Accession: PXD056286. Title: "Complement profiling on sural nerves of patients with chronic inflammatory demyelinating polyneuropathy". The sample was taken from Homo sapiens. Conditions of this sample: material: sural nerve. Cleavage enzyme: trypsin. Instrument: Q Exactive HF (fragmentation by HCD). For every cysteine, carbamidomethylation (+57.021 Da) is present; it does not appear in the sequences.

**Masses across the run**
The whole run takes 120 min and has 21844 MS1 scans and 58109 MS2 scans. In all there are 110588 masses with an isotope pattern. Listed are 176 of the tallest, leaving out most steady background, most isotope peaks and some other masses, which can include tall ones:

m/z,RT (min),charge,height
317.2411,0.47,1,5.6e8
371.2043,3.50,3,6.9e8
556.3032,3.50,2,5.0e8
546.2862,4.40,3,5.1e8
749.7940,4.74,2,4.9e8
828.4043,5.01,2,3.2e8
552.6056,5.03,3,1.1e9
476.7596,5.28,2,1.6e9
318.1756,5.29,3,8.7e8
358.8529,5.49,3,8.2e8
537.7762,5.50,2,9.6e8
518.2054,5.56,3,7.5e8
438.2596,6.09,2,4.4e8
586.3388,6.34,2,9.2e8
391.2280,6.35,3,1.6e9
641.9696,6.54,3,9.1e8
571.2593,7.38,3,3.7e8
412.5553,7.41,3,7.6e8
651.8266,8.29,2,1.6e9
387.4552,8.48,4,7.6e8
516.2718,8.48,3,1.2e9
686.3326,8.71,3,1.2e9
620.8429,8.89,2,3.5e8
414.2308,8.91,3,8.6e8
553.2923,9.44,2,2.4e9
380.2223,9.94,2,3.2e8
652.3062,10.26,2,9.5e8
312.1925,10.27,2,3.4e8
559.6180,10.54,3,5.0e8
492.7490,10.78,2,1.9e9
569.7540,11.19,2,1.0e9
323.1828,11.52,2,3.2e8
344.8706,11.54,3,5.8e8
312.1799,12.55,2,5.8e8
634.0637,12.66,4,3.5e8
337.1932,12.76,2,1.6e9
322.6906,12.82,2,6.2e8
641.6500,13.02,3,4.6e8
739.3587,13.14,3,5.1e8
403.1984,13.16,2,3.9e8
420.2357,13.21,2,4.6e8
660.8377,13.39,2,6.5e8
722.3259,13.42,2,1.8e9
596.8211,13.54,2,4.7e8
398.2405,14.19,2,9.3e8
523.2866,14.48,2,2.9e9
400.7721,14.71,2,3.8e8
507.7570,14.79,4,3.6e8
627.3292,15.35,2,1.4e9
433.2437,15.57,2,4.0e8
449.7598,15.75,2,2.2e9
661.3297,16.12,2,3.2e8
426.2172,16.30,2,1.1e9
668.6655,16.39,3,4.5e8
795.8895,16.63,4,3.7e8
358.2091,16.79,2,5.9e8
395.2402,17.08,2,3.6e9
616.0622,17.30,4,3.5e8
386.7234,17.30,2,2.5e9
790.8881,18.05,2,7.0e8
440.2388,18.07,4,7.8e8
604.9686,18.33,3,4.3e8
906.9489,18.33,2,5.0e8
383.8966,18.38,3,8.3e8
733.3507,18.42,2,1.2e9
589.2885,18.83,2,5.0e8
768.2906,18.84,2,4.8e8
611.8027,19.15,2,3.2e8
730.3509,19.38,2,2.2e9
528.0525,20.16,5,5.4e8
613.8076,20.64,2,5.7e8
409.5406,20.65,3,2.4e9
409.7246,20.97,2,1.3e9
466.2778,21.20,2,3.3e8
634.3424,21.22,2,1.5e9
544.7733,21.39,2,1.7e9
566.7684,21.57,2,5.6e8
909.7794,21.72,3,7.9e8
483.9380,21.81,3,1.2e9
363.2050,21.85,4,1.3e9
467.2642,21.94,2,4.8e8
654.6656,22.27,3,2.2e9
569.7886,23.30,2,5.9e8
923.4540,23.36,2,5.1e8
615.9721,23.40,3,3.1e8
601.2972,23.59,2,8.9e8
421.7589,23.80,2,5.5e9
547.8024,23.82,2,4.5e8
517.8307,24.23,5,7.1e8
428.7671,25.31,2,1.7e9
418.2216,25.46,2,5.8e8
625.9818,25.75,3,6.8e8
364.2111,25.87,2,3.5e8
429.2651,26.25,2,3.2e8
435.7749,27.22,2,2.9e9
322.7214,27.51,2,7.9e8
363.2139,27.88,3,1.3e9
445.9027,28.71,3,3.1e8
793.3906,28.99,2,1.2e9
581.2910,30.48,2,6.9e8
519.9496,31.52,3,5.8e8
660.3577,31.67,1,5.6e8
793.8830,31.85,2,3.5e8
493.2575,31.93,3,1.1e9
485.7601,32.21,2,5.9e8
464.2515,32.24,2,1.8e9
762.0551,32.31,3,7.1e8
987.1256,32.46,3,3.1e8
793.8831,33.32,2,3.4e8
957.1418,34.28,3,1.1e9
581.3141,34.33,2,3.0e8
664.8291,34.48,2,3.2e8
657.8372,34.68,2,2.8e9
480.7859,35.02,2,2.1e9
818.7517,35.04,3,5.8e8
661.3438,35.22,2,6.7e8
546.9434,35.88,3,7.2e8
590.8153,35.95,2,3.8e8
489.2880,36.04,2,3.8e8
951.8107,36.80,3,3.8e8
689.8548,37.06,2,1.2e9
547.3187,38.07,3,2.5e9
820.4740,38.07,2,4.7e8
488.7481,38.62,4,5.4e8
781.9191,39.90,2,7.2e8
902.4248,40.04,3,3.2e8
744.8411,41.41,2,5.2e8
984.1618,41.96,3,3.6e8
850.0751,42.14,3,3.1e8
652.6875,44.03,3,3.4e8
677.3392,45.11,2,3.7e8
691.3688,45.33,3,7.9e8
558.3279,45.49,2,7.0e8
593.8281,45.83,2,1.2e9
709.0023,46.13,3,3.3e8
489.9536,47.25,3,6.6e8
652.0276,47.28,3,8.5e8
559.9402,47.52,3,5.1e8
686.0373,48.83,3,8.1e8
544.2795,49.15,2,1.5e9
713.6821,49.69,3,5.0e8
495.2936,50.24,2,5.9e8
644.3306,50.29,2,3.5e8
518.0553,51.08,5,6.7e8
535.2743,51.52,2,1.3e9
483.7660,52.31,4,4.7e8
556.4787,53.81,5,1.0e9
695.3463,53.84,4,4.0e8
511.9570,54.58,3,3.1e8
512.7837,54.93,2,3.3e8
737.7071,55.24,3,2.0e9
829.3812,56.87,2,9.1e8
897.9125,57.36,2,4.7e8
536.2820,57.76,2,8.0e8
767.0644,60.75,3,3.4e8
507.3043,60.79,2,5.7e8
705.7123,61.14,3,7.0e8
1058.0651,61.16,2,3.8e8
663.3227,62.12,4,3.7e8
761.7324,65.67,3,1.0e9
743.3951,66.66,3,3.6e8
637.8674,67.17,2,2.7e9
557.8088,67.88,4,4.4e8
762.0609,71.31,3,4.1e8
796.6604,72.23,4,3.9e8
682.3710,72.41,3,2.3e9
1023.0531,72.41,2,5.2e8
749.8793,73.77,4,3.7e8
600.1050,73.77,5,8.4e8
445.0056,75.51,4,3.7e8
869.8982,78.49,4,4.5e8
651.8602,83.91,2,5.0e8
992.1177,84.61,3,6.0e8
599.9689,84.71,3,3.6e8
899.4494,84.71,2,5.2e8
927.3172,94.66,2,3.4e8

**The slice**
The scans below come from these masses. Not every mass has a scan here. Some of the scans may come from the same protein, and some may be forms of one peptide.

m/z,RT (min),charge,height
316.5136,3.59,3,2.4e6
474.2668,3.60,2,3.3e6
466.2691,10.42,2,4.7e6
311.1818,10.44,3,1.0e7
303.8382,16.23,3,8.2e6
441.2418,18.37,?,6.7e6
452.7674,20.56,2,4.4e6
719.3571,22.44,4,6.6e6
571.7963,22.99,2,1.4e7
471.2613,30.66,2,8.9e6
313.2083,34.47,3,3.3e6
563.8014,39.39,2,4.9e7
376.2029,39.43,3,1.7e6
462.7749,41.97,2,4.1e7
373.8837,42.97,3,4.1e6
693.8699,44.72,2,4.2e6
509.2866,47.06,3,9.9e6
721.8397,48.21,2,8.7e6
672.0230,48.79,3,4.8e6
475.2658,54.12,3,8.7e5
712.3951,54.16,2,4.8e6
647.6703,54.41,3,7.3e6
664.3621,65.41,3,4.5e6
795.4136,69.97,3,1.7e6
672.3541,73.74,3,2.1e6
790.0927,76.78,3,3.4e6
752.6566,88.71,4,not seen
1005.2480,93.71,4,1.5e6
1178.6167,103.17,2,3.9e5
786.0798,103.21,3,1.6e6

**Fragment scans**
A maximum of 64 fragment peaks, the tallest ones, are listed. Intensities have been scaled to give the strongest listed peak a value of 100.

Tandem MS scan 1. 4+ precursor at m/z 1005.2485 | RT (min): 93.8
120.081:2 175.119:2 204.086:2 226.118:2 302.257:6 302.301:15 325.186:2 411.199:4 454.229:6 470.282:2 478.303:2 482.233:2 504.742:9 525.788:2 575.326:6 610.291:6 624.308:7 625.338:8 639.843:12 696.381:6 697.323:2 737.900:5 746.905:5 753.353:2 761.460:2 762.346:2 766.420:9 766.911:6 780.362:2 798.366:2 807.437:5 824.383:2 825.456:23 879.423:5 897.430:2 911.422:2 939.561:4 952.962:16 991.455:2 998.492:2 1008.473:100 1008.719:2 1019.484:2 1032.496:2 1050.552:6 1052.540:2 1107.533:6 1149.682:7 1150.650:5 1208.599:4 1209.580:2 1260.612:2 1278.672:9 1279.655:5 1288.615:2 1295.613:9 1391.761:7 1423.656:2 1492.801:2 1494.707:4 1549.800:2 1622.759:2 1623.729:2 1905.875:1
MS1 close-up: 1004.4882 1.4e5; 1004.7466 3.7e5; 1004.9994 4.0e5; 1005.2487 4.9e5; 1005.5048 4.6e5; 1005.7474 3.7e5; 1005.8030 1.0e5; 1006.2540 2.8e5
What each peak is: 175.119 = y1; 624.308 = y6; 753.353 = y7; 824.383 = y8; 911.422 = y9; 1008.473 = y10; 504.742 = y10²⁺; 1107.533 = y11; 1208.599 = y12; 1295.613 = y13; 1423.656 = y14; 1494.707 = y15; 1622.759 = y16; 952.962 = y19²⁺; 625.338 = b6; 825.456 = b8; 1050.552 = b10; 1278.672 = b12; 1391.761 = b13; 1492.801 = b14; 1549.800 = b15; 991.455 = y10-NH3; 807.437 = b8-H2O; 226.118 = int. PQ; 325.186 = int. PQV; 411.199 = int. PGQQ; 454.229 = int. PQVE; 478.303 = int. PPLGI; 482.233 = int. PGQQA; 610.291 = int. PGQQAQ; 120.081 = imm(F)
Peptide candidates:
  M(+15.99)PPLGISLPQVELTGFGEAGTPGQQAQSTVPSAEGTAGYR as its M+2 isotope 65%
  MP(+15.99)PLGISLPQVELTGFGEAGTPGQQAQSTVPSAEGTAGYR as its M+2 isotope 15%
  MPP(+15.99)LGISLPQVELTGFGEAGTPGQQAQSTVPSAEGTAGYR as its M+2 isotope 15%
The fragments leave the site open.

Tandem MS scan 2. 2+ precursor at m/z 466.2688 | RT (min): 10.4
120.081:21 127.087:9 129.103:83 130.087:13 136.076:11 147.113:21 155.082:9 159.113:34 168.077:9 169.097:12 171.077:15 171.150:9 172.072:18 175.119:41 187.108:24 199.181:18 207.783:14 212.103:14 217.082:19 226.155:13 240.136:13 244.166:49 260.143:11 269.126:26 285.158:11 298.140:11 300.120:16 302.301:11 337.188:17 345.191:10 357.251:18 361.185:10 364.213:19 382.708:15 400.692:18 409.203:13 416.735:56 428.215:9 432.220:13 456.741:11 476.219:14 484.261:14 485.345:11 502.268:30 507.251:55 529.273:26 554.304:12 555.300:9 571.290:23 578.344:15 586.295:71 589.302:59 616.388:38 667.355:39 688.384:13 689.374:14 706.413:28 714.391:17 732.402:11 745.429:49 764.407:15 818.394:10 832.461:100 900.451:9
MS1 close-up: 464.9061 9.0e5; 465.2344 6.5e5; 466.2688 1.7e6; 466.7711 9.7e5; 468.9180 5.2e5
What each peak is: 147.113 = y1; 244.166 = y2; 357.251 = y3; 485.345 = y4; 616.388 = y5; 745.429 = y6; 832.461 = y7; 416.735 = y7²⁺; 187.108 = b2; 129.103 = y1-H2O; 130.087 = y1-NH3; 226.155 = y2-H2O; 364.213 = y6-H2O²⁺; 169.097 = b2-H2O; 298.140 = b3-H2O; 159.113 = a2; 476.219 = int. SEMK; 502.268 = int. EMKL
Peptide candidates:
  VSEMKLPK 99%

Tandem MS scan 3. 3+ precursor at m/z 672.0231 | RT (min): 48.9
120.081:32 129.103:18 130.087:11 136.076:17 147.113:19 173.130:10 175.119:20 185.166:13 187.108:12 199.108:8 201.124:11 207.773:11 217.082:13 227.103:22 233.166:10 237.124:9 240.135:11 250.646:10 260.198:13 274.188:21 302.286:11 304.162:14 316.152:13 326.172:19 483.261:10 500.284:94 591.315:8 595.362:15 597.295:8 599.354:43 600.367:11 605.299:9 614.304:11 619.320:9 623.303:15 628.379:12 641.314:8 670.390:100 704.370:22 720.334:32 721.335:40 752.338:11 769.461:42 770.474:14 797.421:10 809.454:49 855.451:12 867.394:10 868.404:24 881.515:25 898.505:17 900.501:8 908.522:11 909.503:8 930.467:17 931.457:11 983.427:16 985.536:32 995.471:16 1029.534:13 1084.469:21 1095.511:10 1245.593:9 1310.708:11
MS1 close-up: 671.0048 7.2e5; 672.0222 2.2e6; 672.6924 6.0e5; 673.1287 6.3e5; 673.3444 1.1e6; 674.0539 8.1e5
What each peak is: 175.119 = y1; 274.188 = y2; 500.284 = y4; 250.646 = y4²⁺; 599.354 = y5; 670.390 = y6; 769.461 = y7; 898.505 = y8; 985.536 = y9; 1310.708 = y12; 187.108 = b2; 316.152 = b3; 704.370 = b6; 930.467 = b8; 1029.534 = b9; 623.303 = b11²⁺; 483.261 = y4-NH3; 614.304 = b11-H2O²⁺; 797.421 = b15-H2O²⁺; 199.108 = int. PE-CO; 217.082 = int. SE; 227.103 = int. PE; 326.172 = int. PEV; 641.314 = int. PEVSEV
Peptide candidates:
  VSEM(+15.99)KLPEVSEVAVPEVR 99%

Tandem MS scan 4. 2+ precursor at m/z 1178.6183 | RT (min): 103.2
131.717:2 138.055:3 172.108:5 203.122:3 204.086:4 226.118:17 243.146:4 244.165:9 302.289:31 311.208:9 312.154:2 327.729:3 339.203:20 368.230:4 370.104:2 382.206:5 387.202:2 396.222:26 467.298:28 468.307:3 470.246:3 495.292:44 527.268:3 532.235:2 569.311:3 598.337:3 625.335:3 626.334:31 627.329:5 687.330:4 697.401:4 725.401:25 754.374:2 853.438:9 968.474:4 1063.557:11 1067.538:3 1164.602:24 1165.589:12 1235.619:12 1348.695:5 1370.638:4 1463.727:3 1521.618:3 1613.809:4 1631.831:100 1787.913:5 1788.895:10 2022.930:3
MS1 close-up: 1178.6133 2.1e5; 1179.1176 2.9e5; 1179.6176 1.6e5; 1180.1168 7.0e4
What each peak is: 244.165 = y2; 625.335 = y5; 754.374 = y6; 853.438 = y7; 968.474 = y8; 1067.538 = y9; 1164.602 = y10; 1235.619 = y11; 1348.695 = y12; 1463.727 = y13; 1631.831 = y15; 1787.913 = y17; 1063.557 = y21²⁺; 569.311 = b6; 626.334 = b7; 725.401 = b8; 1613.809 = y15-H2O; 203.122 = a2; 598.337 = a7; 697.401 = a8; 226.118 = int. PGA; 312.154 = int. PVD; 339.203 = int. PGAL; 396.222 = int. PGALG; 495.292 = int. PGALGV; 687.330 = int. PVDVEF
Peptide candidates:
  MVPGALGVPADLAPVDVEFSFPK 99%

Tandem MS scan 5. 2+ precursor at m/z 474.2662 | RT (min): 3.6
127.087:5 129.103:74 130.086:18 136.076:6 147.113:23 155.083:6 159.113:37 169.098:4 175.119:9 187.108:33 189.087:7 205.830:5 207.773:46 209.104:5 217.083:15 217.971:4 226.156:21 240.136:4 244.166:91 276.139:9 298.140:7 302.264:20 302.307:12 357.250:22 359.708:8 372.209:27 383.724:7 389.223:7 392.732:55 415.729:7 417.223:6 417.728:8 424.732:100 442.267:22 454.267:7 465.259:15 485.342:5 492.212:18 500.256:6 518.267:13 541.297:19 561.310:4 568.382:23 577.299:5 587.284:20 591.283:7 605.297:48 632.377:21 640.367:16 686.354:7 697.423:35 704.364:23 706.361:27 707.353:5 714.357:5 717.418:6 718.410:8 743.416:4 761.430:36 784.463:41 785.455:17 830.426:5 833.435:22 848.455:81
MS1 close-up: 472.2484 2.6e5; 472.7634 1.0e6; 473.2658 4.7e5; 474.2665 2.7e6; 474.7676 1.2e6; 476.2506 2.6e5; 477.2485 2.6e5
Compared with scan 2, this peptide measures about 15.99 Da heavier. Recurring here: that scan's b2, y1, y2, y3 and y4. Moved by the same mass, divided by the ion's charge: scan 2's y5 to 632.377, y6 to 761.430, y7 to 848.455, y7²⁺ to 424.732.
What each peak is: 147.113 = y1; 244.166 = y2; 357.250 = y3; 485.342 = y4; 632.377 = y5; 761.430 = y6; 848.455 = y7; 424.732 = y7²⁺; 187.108 = b2; 591.283 = b5; 704.364 = b6; 129.103 = y1-H2O; 130.086 = y1-NH3; 226.156 = y2-H2O; 568.382 = y5-CH4SO; 697.423 = y6-CH4SO; 743.416 = y6-H2O; 372.209 = y6-H2O²⁺; 392.732 = y7-CH4SO²⁺; 415.729 = y7-H2O²⁺; 169.098 = b2-H2O; 298.140 = b3-H2O; 640.367 = b6-CH4SO; 686.354 = b6-H2O; 159.113 = a2; 442.267 = precursor-CH4SO²⁺; 465.259 = precursor-H2O²⁺; 189.087 = int. SE-CO; 217.083 = int. SE; 276.139 = int. M(+15.99)K; 389.223 = int. M(+15.99)KL; 492.212 = int. SEM(+15.99)K; 518.267 = int. EM(+15.99)KL
Peptide candidates:
  VSEM(+15.99)KLPK 99%

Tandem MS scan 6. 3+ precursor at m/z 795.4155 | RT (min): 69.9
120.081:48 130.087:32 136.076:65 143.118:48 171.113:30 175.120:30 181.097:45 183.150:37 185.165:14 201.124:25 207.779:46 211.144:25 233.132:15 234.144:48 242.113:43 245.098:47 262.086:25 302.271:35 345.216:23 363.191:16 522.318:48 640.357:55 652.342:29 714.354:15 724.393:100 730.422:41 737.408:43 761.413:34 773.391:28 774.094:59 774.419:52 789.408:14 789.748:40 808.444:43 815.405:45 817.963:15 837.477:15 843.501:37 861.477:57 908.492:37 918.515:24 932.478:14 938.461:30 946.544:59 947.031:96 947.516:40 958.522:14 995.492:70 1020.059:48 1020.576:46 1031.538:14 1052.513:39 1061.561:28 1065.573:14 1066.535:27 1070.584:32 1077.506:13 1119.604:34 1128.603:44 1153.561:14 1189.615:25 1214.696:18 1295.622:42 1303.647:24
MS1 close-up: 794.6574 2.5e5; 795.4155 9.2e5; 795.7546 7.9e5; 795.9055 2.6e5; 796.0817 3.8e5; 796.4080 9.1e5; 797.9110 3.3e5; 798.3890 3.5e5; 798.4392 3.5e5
What each peak is: 234.144 = y2; 363.191 = y3; 640.357 = y12²⁺; 761.413 = y14²⁺; 817.963 = y15²⁺; 861.477 = y16²⁺; 946.544 = y18²⁺; 1020.059 = y19²⁺; 1070.584 = y20²⁺; 245.098 = b2; 130.087 = y1-NH3; 1061.561 = y20-H2O²⁺; 958.522 = b9-H2O; 789.408 = precursor-H2O³⁺; 789.748 = precursor-NH3³⁺; 120.081 = imm(F)
Peptide candidates:
  MP(+15.99)TFGLSLLEPRPAAPEVVESK 55%
  M(+15.99)PTFGLSLLEPRPAAPEVVESK 30%
The fragments leave the site open.

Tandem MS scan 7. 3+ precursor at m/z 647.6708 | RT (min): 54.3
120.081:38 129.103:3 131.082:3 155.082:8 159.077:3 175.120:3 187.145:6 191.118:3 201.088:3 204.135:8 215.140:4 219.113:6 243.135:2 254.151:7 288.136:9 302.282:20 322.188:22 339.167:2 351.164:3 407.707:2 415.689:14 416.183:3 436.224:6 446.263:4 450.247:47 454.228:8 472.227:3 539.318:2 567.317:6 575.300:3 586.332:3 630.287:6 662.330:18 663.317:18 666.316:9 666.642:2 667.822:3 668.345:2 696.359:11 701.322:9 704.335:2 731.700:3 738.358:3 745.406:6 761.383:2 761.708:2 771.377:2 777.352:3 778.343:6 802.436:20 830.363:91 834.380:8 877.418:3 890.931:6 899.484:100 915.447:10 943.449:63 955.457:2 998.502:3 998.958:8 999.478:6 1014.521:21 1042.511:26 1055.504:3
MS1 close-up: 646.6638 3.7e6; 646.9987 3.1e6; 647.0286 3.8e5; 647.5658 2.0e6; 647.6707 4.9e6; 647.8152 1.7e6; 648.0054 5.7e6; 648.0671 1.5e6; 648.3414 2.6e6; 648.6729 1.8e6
What each peak is: 204.135 = y2; 446.263 = y4; 575.300 = y5; 745.406 = y7; 802.436 = y8; 899.484 = y9; 450.247 = y9²⁺; 630.287 = b6; 701.322 = b7; 351.164 = b7²⁺; 830.363 = b8; 415.689 = b8²⁺; 943.449 = b9; 472.227 = b9²⁺; 1042.511 = b10; 129.103 = y1-H2O; 1014.521 = a10; 155.082 = int. PG; 201.088 = int. EA; 215.140 = int. EL-CO; 243.135 = int. EL; 254.151 = int. VPG; 454.228 = int. PGVAE; 567.317 = int. PGVAEL
Peptide candidates:
  GRDTEAAELVPGVAELEGK 99%

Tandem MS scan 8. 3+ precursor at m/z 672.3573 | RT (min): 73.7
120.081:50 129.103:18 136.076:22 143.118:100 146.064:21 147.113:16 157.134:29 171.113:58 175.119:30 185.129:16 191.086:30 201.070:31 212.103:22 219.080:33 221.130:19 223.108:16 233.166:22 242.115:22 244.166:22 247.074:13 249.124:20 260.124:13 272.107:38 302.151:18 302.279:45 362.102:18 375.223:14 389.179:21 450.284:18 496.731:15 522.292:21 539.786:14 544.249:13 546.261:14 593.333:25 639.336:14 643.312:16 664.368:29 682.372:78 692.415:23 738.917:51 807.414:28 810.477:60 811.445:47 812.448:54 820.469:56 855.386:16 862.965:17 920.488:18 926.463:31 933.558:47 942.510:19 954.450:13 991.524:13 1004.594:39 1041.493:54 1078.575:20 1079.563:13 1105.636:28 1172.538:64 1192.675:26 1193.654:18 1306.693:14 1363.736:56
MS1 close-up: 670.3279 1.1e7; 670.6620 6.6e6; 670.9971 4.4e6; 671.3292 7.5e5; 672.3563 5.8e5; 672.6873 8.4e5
What each peak is: 175.119 = y1; 450.284 = y3; 692.415 = y5; 820.469 = y6; 933.558 = y7; 1004.594 = y8; 1105.636 = y9; 1192.675 = y10; 1306.693 = y11; 1363.736 = y12; 682.372 = y12²⁺; 738.917 = y13²⁺; 812.448 = y14²⁺; 862.965 = y15²⁺; 219.080 = b2; 201.070 = b2-H2O; 272.107 = b3-H2O; 191.086 = a2; 242.115 = int. SAT-H2O; 260.124 = int. SAT; 120.081 = imm(F)
Peptide candidates:
  MSATFIGNSTAIQELFKR as its M+1 isotope 90%

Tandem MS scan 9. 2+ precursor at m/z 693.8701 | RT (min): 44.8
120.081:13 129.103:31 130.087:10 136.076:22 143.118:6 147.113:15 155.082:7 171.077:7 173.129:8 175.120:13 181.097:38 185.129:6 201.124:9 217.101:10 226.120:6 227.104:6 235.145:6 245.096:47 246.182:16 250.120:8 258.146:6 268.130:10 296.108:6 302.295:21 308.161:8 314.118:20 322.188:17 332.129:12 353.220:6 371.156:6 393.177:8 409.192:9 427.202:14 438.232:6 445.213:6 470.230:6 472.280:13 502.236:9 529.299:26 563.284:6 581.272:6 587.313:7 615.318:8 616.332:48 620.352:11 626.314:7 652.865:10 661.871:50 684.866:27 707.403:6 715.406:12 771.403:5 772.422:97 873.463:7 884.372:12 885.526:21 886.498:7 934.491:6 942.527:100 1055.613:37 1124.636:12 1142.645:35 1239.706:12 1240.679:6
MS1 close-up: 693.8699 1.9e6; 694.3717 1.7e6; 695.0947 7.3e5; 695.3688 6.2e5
What each peak is: 147.113 = y1; 246.182 = y2; 472.280 = y4; 529.299 = y5; 616.332 = y6; 715.406 = y7; 772.422 = y8; 942.527 = y10; 1055.613 = y11; 1142.645 = y12; 1239.706 = y13; 620.352 = y13²⁺; 245.096 = b2; 332.129 = b3; 445.213 = b4; 502.236 = b5; 615.318 = b6; 771.403 = b8; 129.103 = y1-H2O; 130.087 = y1-NH3; 1124.636 = y12-H2O; 181.097 = b2-CH4SO; 268.130 = b3-CH4SO; 314.118 = b3-H2O; 427.202 = b4-H2O; 217.101 = a2; 661.871 = precursor-CH4SO²⁺; 684.866 = precursor-H2O²⁺; 155.082 = int. GP; 173.129 = int. SL-CO; 201.124 = int. SL; 227.104 = int. PE; 258.146 = int. SLG; 371.156 = int. SGPE
Peptide candidates:
  M(+15.99)PSLGIGVSGPEVK 99%

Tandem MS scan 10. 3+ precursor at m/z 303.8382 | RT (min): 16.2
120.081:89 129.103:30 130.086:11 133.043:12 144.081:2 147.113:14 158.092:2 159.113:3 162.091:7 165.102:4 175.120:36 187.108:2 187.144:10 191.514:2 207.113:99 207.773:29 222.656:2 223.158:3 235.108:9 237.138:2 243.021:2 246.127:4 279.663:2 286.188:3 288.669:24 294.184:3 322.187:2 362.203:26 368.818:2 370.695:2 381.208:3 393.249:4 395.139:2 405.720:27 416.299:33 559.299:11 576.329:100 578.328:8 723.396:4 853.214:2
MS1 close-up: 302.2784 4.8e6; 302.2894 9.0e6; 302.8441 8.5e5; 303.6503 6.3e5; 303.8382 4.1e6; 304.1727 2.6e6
What each peak is: 175.120 = y1; 416.299 = y3; 576.329 = y4; 288.669 = y4²⁺; 723.396 = y5; 362.203 = y5²⁺; 405.720 = y6²⁺; 187.108 = b2; 158.092 = y1-NH3; 286.188 = y2-NH3; 559.299 = y4-NH3; 159.113 = a2; 207.113 = int. SF-CO; 235.108 = int. SF; 395.139 = int. SFC; 120.081 = imm(F); 133.043 = imm(C(cam))
Peptide candidates:
  VSFCLKR 99%

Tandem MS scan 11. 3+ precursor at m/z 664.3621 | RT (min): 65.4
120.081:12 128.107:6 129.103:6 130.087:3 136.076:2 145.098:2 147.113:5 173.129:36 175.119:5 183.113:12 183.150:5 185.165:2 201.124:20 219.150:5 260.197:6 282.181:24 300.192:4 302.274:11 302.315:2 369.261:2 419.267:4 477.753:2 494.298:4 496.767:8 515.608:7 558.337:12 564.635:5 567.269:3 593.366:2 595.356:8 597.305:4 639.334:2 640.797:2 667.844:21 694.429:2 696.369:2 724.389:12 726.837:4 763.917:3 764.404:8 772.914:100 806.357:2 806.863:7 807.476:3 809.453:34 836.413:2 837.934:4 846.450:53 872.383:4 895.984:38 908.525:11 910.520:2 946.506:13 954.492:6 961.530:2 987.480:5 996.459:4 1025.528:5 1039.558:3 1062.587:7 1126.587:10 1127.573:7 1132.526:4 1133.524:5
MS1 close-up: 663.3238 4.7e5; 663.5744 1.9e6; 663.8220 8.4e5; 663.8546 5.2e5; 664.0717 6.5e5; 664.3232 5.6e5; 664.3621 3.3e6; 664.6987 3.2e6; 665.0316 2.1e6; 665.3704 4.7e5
What each peak is: 175.119 = y1; 558.337 = y5; 496.767 = y8²⁺; 639.334 = y11²⁺; 667.844 = y12²⁺; 724.389 = y13²⁺; 772.914 = y14²⁺; 846.450 = y15²⁺; 564.635 = y15³⁺; 895.984 = y16²⁺; 946.506 = y17²⁺; 201.124 = b2; 300.192 = b3; 764.404 = y14-NH3²⁺; 837.934 = y15-NH3²⁺; 183.113 = b2-H2O; 282.181 = b3-H2O; 173.129 = a2; 120.081 = imm(F); 136.076 = imm(Y)
Peptide candidates:
  VTVFPIGIGDRYDAAQLR 99%
Probable second peptide in the scan: LVRPEVDVMCTAFHDNEETFLK (4+), giving 147.113 = y1; 260.197 = y2; 369.261 = b3; 595.356 = b5; 694.429 = b6; 809.453 = b7; 908.525 = b8; 1039.558 = b9; 1132.526 = y9

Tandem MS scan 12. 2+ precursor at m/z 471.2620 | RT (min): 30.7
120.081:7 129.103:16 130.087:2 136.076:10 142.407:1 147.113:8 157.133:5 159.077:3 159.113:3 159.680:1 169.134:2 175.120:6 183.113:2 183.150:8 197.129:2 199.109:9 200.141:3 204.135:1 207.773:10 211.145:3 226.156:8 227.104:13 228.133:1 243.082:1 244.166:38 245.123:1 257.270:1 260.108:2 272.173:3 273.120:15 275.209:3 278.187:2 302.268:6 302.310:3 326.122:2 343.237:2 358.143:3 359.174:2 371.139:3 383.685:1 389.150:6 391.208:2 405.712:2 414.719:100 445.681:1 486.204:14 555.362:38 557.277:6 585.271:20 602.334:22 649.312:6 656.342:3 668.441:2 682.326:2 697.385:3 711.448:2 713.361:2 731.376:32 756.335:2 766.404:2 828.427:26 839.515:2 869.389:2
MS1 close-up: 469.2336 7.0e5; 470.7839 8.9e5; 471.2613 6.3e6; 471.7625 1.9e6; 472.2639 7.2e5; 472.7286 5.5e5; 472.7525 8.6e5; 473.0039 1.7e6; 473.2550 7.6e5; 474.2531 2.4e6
What each peak is: 147.113 = y1; 244.166 = y2; 343.237 = y3; 602.334 = y5; 731.376 = y6; 828.427 = y7; 414.719 = y7²⁺; 211.145 = b2; 129.103 = y1-H2O; 130.087 = y1-NH3; 226.156 = y2-H2O; 713.361 = y6-H2O; 405.712 = y7-H2O²⁺; 183.150 = a2; 169.134 = int. VP-CO; 197.129 = int. VP; 199.109 = int. PE-CO; 200.141 = int. QV-CO; 227.104 = int. PE; 228.133 = int. QV; 260.108 = int. MQ; 358.143 = int. PEM; 359.174 = int. MQV; 371.139 = int. EMQ-H2O; 389.150 = int. EMQ; 486.204 = int. PEMQ; 585.271 = int. PEMQV; 682.326 = int. PEMQVP
Peptide candidates:
  LPEMQVPK 99%

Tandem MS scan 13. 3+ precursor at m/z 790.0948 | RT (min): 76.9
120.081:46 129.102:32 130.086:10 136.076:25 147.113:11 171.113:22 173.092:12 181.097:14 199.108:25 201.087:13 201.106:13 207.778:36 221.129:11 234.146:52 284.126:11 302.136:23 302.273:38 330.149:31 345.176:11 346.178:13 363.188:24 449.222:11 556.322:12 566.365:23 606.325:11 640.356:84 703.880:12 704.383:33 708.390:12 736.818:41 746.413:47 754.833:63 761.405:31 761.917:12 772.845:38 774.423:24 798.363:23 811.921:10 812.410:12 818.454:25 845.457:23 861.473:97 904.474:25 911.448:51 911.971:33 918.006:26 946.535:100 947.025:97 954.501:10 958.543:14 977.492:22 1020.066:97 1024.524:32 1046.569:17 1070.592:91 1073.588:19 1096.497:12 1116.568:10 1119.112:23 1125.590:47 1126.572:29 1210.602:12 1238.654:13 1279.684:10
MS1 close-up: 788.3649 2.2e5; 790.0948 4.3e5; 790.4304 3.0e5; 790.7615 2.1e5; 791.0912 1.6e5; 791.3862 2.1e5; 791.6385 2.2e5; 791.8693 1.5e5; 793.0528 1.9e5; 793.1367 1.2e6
What each peak is: 147.113 = y1; 234.146 = y2; 363.188 = y3; 640.356 = y12²⁺; 861.473 = y16²⁺; 918.006 = y17²⁺; 946.535 = y18²⁺; 1020.066 = y19²⁺; 1070.592 = y20²⁺; 1119.112 = y21²⁺; 746.413 = y21³⁺; 330.149 = b3; 904.474 = b17²⁺; 129.102 = y1-H2O; 130.086 = y1-NH3; 345.176 = y3-H2O; 173.092 = y3-H2O²⁺; 201.106 = a2; 171.113 = int. GL; 181.097 = int. PT-H2O; 199.108 = int. PT; 346.178 = int. PTF; 120.081 = imm(F)
Peptide candidates:
  MPTFGLSLLEPRPAAPEVVESK 99%

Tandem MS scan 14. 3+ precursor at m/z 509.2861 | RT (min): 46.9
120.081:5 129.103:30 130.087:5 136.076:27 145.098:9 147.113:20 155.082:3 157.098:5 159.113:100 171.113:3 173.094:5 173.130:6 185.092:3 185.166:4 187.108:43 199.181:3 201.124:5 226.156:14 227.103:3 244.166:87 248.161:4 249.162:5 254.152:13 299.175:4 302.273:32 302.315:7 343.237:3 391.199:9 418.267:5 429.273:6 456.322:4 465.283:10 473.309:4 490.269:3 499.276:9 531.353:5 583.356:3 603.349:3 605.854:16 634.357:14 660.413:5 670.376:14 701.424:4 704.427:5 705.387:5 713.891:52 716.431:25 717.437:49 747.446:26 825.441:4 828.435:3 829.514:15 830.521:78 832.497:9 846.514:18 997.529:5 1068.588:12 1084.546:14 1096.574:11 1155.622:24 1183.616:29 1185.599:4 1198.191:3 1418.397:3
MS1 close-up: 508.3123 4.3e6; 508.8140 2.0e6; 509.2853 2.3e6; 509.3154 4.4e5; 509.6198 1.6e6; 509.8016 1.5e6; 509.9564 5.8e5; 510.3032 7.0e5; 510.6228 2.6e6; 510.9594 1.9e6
Relative to scan 12, this peptide measures about 584.33 Da heavier. Recurring here: that scan's y1, y2, y3 and y7.
What each peak is: 147.113 = y1; 244.166 = y2; 343.237 = y3; 828.435 = y7; 605.854 = y10²⁺; 670.376 = y11²⁺; 713.891 = y12²⁺; 187.108 = b2; 1183.616 = b10; 129.103 = y1-H2O; 130.087 = y1-NH3; 226.156 = y2-H2O; 159.113 = a2; 1155.622 = a10
Peptide candidates:
  VSEIRLPEMQVPK 99%
Probable second peptide in the scan: SVLGQLGITK (2+), giving 248.161 = y2; 418.267 = y4; 531.353 = y5; 716.431 = y7; 829.514 = y8

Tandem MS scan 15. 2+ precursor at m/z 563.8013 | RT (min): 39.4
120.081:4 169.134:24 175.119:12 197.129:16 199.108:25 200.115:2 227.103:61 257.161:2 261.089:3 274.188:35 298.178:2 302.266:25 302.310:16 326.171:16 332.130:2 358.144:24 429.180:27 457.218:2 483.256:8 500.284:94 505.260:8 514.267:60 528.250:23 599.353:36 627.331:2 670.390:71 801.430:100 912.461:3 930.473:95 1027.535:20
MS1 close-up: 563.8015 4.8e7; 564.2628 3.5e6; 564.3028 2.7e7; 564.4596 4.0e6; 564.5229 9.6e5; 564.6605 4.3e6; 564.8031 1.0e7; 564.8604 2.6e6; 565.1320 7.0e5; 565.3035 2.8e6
What each peak is: 175.119 = y1; 274.188 = y2; 500.284 = y4; 599.353 = y5; 670.390 = y6; 801.430 = y7; 930.473 = y8; 1027.535 = y9; 514.267 = y9²⁺; 197.129 = b2; 326.171 = b3; 528.250 = b5; 257.161 = y2-NH3; 483.256 = y4-NH3; 912.461 = y8-H2O; 505.260 = y9-H2O²⁺; 169.134 = a2; 298.178 = a3; 199.108 = int. PE-CO; 227.103 = int. PE; 261.089 = int. EM; 332.130 = int. EMA; 358.144 = int. PEM; 429.180 = int. PEMA
Peptide candidates:
  VPEMAVPEVR 99%

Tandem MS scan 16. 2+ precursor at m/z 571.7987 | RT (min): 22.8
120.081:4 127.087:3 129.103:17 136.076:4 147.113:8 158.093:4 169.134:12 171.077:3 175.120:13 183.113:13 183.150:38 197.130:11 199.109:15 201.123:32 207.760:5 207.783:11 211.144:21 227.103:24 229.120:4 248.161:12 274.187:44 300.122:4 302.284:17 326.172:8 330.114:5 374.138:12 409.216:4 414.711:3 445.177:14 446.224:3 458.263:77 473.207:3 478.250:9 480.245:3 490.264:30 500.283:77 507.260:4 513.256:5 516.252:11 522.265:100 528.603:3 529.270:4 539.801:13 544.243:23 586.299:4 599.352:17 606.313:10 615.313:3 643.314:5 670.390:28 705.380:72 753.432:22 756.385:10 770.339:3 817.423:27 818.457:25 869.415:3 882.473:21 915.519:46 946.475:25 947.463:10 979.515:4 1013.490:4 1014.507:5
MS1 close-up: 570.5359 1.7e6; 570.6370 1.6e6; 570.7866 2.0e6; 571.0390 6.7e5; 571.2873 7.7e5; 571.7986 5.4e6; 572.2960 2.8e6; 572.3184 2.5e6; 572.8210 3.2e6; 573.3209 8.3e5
Relative to scan 15, the neutral mass is about 15.99 Da heavier. The peaks in common include scan 15's b2, b3, y1, y2, y4, y5 and y6. Shifted by that mass, divided by the ion's charge: scan 15's b5 to 544.243, y7 to 817.423, y8 to 946.475, y9²⁺ to 522.265.
What each peak is: 175.120 = y1; 274.187 = y2; 500.283 = y4; 599.352 = y5; 670.390 = y6; 817.423 = y7; 409.216 = y7²⁺; 946.475 = y8; 522.265 = y9²⁺; 197.130 = b2; 326.172 = b3; 473.207 = b4; 544.243 = b5; 643.314 = b6; 869.415 = b8; 158.093 = y1-NH3; 753.432 = y7-CH4SO; 882.473 = y8-CH4SO; 490.264 = y9-CH4SO²⁺; 513.256 = y9-H2O²⁺; 480.245 = b5-CH4SO; 169.134 = a2; 516.252 = a5; 539.801 = precursor-CH4SO²⁺; 374.138 = int. PEM(+15.99); 445.177 = int. PEM(+15.99)A
Peptide candidates:
  VPEM(+15.99)AVPEVR 99%

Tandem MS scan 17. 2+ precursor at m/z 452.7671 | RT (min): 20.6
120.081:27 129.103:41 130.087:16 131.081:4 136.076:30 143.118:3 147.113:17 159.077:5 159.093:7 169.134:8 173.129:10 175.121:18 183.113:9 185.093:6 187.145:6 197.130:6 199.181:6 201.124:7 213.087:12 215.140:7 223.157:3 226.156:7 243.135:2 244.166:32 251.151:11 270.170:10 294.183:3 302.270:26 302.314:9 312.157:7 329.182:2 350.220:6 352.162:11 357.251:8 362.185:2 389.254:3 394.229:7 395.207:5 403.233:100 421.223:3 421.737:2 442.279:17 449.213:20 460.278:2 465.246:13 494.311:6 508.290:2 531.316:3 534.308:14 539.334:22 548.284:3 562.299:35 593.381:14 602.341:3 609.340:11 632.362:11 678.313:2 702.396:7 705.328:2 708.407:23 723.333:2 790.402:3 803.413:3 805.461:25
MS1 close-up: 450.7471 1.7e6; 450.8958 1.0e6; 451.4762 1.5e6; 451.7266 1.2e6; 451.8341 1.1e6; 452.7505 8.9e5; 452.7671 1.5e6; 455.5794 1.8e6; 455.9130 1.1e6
What each peak is: 147.113 = y1; 244.166 = y2; 357.251 = y3; 494.311 = y4; 593.381 = y5; 708.407 = y6; 805.461 = y7; 403.233 = y7²⁺; 197.130 = b2; 312.157 = b3; 548.284 = b5; 129.103 = y1-H2O; 130.087 = y1-NH3; 226.156 = y2-H2O; 394.229 = y7-H2O²⁺; 169.134 = a2; 350.220 = int. VHL; 352.162 = int. DVH; 449.213 = int. PDVH; 465.246 = int. DVHL; 562.299 = int. PDVHL
Peptide candidates:
  VPDVHLPK 99%

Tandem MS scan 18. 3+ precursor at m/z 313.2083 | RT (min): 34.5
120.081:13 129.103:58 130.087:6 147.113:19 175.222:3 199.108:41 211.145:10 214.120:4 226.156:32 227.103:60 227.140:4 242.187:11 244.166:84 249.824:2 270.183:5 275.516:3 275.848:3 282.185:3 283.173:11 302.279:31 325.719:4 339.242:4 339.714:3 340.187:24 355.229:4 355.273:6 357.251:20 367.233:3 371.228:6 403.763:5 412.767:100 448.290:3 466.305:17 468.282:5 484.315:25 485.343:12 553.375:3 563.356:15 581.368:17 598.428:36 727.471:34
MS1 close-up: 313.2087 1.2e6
What each peak is: 147.113 = y1; 244.166 = y2; 357.251 = y3; 485.343 = y4; 598.428 = y5; 727.471 = y6; 412.767 = y7²⁺; 275.516 = y7³⁺; 211.145 = b2; 340.187 = b3; 581.368 = b5; 129.103 = y1-H2O; 130.087 = y1-NH3; 226.156 = y2-H2O; 227.140 = y2-NH3; 339.242 = y3-H2O; 403.763 = y7-H2O²⁺; 563.356 = b5-H2O; 553.375 = a5; 199.108 = int. PE-CO; 227.103 = int. PE; 242.187 = int. IK; 355.273 = int. IKL; 371.228 = int. EIK; 468.282 = int. PEIK; 484.315 = int. EIKL
Peptide candidates:
  LPEIKLPK 99%

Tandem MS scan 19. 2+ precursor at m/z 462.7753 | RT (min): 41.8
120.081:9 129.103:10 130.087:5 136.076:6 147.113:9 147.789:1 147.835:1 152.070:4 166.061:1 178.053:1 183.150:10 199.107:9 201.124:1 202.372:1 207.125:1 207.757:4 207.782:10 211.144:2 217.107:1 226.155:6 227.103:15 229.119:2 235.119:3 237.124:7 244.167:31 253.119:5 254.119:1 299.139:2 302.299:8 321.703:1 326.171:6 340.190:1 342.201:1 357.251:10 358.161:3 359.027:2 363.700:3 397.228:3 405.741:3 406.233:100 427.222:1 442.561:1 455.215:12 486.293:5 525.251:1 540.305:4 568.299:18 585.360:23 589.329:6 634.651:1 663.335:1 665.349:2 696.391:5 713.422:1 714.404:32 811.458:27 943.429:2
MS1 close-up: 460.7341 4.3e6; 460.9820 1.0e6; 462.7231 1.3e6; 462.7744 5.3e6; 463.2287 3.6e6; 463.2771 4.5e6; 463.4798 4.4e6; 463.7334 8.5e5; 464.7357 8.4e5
What each peak is: 147.113 = y1; 244.167 = y2; 357.251 = y3; 486.293 = y4; 585.360 = y5; 714.404 = y6; 811.458 = y7; 406.233 = y7²⁺; 211.144 = b2; 340.190 = b3; 568.299 = b5; 129.103 = y1-H2O; 130.087 = y1-NH3; 226.155 = y2-H2O; 696.391 = y6-H2O; 397.228 = y7-H2O²⁺; 183.150 = a2; 540.305 = a5; 199.107 = int. PE-CO; 201.124 = int. EV-CO; 227.103 = int. PE; 229.119 = int. EV; 326.171 = int. PEV; 342.201 = int. VEL; 358.161 = int. EVE; 455.215 = int. PEVE; 665.349 = int. PEVELP
Peptide candidates:
  LPEVELPK 99%

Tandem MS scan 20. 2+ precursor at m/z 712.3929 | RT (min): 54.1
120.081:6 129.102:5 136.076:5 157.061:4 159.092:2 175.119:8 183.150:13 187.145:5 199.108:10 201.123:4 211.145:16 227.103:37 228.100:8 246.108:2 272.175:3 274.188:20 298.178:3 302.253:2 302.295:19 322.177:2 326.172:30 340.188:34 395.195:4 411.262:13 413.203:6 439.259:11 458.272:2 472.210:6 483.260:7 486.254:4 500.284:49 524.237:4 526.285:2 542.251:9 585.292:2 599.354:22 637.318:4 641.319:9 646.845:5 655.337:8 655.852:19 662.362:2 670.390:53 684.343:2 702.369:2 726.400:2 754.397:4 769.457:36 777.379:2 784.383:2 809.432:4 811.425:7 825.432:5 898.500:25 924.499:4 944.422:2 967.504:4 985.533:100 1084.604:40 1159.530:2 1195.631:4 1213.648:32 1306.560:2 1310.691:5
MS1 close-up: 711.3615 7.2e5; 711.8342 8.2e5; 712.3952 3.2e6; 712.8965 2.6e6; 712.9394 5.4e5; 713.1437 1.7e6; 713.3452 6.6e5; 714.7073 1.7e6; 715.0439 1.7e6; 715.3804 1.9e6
Compared with scan 3, the neutral mass is about 590.28 Da lighter. Shared peaks include scan 3's y2, y4, y5, y6, y7, y8, y9 and y12. Shifted by that mass: scan 3's b8 to 340.188 (b3 here), b9 to 439.259 (b4 here).
What each peak is: 175.119 = y1; 274.188 = y2; 500.284 = y4; 599.354 = y5; 670.390 = y6; 769.457 = y7; 898.500 = y8; 985.533 = y9; 1084.604 = y10; 1213.648 = y11; 1310.691 = y12; 655.852 = y12²⁺; 211.145 = b2; 340.188 = b3; 439.259 = b4; 526.285 = b5; 655.337 = b6; 754.397 = b7; 825.432 = b8; 924.499 = b9; 483.260 = y4-NH3; 1195.631 = y11-H2O; 646.845 = y12-H2O²⁺; 322.177 = b3-H2O; 637.318 = b6-H2O; 183.150 = a2; 411.262 = a4; 726.400 = a7; 199.108 = int. PE-CO; 227.103 = int. PE; 326.172 = int. PEV; 413.203 = int. PEVS; 542.251 = int. PEVSE; 641.319 = int. PEVSEV
Peptide candidates:
  LPEVSEVAVPEVR 99%

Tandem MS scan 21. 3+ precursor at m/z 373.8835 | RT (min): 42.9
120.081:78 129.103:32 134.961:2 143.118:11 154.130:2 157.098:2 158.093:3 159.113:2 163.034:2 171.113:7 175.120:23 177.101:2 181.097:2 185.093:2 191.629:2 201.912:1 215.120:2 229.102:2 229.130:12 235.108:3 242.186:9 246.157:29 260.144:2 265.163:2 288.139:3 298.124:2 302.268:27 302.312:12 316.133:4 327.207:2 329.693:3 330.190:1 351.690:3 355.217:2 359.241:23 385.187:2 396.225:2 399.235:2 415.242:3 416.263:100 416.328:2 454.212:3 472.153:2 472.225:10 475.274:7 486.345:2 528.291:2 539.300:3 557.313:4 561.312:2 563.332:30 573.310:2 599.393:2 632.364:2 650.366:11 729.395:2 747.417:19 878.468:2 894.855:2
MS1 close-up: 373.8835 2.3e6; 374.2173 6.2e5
What each peak is: 175.120 = y1; 246.157 = y2; 359.241 = y3; 416.263 = y4; 563.332 = y5; 650.366 = y6; 747.417 = y7; 242.186 = b2; 557.313 = b5; 158.093 = y1-NH3; 229.130 = y2-NH3; 399.235 = y4-NH3; 355.217 = b3-H2O; 539.300 = b5-H2O; 143.118 = int. GL-CO; 157.098 = int. PS-CO; 171.113 = int. GL; 185.093 = int. PS; 229.102 = int. MP; 235.108 = int. SF; 260.144 = int. KM; 298.124 = int. MPS-H2O; 316.133 = int. MPS; 120.081 = imm(F)
Peptide candidates:
  LKMPSFGLAR 99%

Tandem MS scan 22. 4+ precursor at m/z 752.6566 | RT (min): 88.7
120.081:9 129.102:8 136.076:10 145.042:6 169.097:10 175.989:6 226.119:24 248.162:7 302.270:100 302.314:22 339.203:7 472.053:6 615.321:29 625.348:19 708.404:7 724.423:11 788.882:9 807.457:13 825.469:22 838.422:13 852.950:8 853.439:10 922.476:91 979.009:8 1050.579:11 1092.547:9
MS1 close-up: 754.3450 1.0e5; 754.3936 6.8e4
What each peak is: 248.162 = y2; 838.422 = y14²⁺; 922.476 = y16²⁺; 615.321 = y16³⁺; 979.009 = y17²⁺; 625.348 = b6; 724.423 = b7; 825.469 = b8; 1050.579 = b10; 129.102 = y1-H2O; 807.457 = b8-H2O; 169.097 = int. PA; 226.119 = int. PQ; 339.203 = int. PQL
Peptide candidates:
  VPSVEIVTPQLPAVEIEEGRLEMIETK as its M+1 isotope 85%

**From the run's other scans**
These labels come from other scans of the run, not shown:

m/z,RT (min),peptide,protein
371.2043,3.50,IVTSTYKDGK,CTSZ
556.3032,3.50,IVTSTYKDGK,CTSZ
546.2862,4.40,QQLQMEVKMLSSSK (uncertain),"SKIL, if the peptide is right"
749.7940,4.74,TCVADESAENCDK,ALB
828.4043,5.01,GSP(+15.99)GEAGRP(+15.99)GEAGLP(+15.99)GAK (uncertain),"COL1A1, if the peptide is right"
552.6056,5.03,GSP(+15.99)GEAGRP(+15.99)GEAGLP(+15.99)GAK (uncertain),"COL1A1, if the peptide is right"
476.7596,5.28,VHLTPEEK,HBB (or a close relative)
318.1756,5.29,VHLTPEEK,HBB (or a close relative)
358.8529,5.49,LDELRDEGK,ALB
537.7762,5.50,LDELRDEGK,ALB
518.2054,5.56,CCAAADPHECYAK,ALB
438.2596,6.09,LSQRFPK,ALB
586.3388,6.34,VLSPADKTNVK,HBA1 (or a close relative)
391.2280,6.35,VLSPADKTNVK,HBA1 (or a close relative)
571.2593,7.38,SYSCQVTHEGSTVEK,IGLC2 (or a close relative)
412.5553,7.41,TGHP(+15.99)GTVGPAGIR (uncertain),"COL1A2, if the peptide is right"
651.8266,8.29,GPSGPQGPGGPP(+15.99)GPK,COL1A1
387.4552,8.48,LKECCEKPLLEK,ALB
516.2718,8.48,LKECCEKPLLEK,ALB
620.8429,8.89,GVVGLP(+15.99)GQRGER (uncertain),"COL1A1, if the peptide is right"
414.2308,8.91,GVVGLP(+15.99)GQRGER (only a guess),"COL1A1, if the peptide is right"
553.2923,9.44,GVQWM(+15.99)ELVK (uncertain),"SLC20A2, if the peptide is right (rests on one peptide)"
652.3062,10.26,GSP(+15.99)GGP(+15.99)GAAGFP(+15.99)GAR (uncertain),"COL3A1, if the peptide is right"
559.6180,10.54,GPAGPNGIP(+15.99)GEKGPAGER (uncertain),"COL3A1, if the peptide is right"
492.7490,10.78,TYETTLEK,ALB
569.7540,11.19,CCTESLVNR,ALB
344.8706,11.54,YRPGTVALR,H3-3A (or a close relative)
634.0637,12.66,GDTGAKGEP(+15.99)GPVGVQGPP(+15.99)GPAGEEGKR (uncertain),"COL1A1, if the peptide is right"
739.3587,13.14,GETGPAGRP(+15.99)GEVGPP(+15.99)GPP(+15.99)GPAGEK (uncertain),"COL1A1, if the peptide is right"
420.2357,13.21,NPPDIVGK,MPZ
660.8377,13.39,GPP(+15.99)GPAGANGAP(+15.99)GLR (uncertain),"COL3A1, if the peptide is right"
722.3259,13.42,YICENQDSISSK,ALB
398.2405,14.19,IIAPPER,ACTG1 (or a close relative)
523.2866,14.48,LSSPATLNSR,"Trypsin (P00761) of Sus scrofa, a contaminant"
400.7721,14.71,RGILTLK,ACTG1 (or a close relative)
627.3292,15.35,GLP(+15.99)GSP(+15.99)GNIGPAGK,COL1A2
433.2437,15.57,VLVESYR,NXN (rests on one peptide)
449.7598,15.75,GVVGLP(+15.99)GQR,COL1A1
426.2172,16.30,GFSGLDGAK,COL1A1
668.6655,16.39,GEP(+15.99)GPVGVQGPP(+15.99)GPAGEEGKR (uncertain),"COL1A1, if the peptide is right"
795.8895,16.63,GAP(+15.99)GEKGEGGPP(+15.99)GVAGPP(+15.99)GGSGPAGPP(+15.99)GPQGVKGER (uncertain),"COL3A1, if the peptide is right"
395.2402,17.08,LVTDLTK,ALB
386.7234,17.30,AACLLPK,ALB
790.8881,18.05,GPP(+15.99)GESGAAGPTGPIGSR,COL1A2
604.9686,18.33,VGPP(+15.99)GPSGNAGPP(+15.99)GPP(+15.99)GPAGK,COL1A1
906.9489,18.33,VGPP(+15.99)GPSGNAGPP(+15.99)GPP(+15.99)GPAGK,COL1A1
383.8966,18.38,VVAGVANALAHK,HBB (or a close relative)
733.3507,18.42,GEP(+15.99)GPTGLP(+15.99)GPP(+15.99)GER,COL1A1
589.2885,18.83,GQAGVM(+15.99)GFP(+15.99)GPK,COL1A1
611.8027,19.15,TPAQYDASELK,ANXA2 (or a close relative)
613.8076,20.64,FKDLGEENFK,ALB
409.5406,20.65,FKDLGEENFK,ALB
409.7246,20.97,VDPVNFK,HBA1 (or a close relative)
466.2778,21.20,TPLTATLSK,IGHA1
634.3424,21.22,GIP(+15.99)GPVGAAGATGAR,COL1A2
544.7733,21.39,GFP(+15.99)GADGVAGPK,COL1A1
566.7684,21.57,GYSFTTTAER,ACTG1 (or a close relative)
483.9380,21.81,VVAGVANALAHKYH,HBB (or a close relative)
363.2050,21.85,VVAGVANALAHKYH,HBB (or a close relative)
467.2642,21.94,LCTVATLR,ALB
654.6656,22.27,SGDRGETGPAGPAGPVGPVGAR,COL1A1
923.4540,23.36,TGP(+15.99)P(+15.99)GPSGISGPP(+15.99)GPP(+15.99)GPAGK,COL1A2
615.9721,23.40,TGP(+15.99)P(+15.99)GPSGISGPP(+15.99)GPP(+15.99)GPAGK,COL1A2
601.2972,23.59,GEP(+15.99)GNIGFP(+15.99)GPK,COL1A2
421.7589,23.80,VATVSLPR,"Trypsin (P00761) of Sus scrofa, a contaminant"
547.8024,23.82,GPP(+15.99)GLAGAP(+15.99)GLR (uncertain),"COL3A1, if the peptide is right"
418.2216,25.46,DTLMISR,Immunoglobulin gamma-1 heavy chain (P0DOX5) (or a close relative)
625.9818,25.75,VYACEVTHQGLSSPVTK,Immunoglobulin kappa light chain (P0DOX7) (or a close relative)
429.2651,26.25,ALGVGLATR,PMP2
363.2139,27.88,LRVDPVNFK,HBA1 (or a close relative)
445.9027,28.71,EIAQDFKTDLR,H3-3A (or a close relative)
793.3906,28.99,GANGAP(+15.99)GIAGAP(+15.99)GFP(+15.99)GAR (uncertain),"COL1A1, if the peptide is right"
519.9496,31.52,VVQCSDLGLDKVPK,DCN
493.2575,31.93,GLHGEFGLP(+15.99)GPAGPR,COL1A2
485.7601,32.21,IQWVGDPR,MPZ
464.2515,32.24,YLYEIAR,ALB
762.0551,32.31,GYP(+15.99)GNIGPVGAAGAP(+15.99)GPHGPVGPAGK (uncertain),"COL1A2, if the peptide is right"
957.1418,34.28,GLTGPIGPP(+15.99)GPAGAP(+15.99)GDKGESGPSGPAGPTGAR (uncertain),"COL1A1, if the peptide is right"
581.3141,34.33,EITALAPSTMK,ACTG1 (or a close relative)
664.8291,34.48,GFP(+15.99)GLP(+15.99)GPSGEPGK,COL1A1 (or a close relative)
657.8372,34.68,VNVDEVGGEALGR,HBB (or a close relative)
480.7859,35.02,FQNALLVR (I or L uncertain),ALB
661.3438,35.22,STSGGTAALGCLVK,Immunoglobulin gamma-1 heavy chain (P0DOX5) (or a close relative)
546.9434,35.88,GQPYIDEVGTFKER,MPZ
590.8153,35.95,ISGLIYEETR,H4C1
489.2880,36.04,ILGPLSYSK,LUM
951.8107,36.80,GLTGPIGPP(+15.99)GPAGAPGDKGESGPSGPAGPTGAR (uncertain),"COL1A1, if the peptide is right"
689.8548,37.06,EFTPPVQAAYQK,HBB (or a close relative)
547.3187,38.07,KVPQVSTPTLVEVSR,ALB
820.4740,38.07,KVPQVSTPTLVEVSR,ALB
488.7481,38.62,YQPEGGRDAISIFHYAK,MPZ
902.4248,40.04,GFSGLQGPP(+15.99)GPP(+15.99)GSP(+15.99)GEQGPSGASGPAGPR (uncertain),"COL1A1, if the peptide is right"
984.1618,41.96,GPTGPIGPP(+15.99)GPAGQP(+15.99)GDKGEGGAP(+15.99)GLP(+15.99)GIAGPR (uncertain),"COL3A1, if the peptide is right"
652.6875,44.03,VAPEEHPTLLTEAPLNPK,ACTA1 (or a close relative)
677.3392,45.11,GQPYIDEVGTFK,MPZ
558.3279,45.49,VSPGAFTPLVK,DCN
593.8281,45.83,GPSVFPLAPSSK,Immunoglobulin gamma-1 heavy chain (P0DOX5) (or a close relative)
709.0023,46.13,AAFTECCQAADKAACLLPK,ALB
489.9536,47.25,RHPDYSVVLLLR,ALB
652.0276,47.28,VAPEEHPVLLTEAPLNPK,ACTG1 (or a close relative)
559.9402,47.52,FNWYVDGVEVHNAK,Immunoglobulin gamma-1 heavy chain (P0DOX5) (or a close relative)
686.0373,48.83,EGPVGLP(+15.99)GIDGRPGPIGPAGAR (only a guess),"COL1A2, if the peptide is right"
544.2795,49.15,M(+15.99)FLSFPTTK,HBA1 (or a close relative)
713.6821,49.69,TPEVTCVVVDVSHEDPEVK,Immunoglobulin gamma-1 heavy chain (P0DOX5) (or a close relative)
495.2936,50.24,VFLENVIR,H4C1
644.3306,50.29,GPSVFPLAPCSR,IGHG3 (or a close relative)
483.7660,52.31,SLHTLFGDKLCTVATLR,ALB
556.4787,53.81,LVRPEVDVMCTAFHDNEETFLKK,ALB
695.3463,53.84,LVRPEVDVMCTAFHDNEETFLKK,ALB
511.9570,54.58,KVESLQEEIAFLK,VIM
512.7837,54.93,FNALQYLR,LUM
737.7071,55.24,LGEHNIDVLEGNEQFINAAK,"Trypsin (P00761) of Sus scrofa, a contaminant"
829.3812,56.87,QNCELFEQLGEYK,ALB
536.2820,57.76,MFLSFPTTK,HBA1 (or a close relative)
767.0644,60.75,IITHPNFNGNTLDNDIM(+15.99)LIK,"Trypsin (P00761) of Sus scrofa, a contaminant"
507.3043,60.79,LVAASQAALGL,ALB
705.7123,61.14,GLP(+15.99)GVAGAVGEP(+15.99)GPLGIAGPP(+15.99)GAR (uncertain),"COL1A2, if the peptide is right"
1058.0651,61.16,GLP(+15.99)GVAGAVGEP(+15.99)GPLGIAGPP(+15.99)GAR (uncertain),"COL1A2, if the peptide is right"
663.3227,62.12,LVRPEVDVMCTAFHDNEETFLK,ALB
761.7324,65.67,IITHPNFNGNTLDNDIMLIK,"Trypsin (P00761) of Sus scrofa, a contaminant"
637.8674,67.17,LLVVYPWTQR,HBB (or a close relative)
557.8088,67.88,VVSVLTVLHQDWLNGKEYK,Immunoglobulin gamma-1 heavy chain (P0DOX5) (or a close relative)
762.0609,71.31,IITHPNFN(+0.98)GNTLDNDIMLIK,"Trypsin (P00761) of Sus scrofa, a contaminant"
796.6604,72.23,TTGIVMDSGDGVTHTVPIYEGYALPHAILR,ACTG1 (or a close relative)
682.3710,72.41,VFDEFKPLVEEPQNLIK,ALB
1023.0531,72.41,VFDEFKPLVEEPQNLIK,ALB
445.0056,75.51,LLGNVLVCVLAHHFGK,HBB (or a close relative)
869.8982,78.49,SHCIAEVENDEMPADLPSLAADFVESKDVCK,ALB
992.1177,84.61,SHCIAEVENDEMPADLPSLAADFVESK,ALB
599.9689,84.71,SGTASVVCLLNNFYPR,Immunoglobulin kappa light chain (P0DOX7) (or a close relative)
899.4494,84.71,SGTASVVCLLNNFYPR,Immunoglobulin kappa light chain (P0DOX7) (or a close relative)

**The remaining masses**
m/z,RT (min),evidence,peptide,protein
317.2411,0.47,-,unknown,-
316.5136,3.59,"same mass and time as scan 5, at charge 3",VSEM(+15.99)KLPK,PRX
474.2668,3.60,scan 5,VSEM(+15.99)KLPK,PRX
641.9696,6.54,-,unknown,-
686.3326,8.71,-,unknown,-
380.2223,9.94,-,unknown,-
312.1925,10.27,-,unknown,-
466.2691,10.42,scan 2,VSEMKLPK,PRX
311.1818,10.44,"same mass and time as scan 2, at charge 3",VSEMKLPK,PRX
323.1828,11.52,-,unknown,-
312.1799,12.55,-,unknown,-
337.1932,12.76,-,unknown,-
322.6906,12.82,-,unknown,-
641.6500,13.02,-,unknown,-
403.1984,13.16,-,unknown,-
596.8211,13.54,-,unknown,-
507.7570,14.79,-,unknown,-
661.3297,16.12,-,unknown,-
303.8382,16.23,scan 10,VSFCLKR,PRX
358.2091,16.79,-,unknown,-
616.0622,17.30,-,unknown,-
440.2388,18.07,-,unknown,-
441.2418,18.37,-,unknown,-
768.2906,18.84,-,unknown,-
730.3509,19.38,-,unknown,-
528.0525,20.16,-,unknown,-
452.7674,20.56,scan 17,VPDVHLPK,PRX
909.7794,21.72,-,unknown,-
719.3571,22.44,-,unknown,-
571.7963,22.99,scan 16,VPEM(+15.99)AVPEVR,PRX
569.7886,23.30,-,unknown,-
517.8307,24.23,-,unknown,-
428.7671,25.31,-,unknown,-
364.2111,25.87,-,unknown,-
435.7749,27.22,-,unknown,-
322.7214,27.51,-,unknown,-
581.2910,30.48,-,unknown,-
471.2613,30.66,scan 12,LPEMQVPK,PRX
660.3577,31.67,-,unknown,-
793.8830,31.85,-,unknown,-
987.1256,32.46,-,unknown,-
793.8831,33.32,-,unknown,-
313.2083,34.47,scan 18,LPEIKLPK,PRX
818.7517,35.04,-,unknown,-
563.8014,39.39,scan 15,VPEMAVPEVR,PRX
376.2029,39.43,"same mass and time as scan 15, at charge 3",VPEMAVPEVR,PRX
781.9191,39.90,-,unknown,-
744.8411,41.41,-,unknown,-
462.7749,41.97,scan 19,LPEVELPK,PRX
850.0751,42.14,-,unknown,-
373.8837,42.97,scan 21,LKMPSFGLAR,PRX
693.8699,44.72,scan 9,M(+15.99)PSLGIGVSGPEVK,PRX
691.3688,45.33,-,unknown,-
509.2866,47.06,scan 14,VSEIRLPEMQVPK,PRX
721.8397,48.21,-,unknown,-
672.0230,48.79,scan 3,VSEM(+15.99)KLPEVSEVAVPEVR,PRX
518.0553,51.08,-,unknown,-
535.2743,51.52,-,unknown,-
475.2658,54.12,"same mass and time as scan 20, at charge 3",LPEVSEVAVPEVR,PRX
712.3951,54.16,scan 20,LPEVSEVAVPEVR,PRX
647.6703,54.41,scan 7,GRDTEAAELVPGVAELEGK,PRX
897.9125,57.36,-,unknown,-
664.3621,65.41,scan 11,VTVFPIGIGDRYDAAQLR,VWF
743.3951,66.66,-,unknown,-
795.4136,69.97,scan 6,MP(+15.99)TFGLSLLEPRPAAPEVVESK (site uncertain),PRX
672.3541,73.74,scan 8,MSATFIGNSTAIQELFKR as its M+1 isotope,TUBB4B (or a close relative)
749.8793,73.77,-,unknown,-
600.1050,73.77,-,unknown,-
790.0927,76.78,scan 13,MPTFGLSLLEPRPAAPEVVESK,PRX
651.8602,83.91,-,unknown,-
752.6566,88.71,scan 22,VPSVEIVTPQLPAVEIEEGRLEMIETK as its M+1 isotope,PRX
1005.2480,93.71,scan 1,M(+15.99)PPLGISLPQVELTGFGEAGTPGQQAQSTVPSAEGTAGYR as its M+2 isotope (site uncertain),PRX
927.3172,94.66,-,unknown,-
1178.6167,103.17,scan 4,MVPGALGVPADLAPVDVEFSFPK,PRX
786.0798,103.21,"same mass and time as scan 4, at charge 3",MVPGALGVPADLAPVDVEFSFPK,PRX

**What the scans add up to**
- Scans 1, 2, 3, 4, 5, 6, 7, 9, 10, 12, 13, 14, 15, 16, 17, 18, 19, 20, 21 and 22: 17 peptides of Periaxin (PRX, Q9BXM0). These scans cover residues 92-98, 140-162, 393-414, 422-435, 465-490, 551-568, 724-731, 750-770, 898-924, 1030-1048, 1061-1070 and 1145-1184 of its 1461 residues.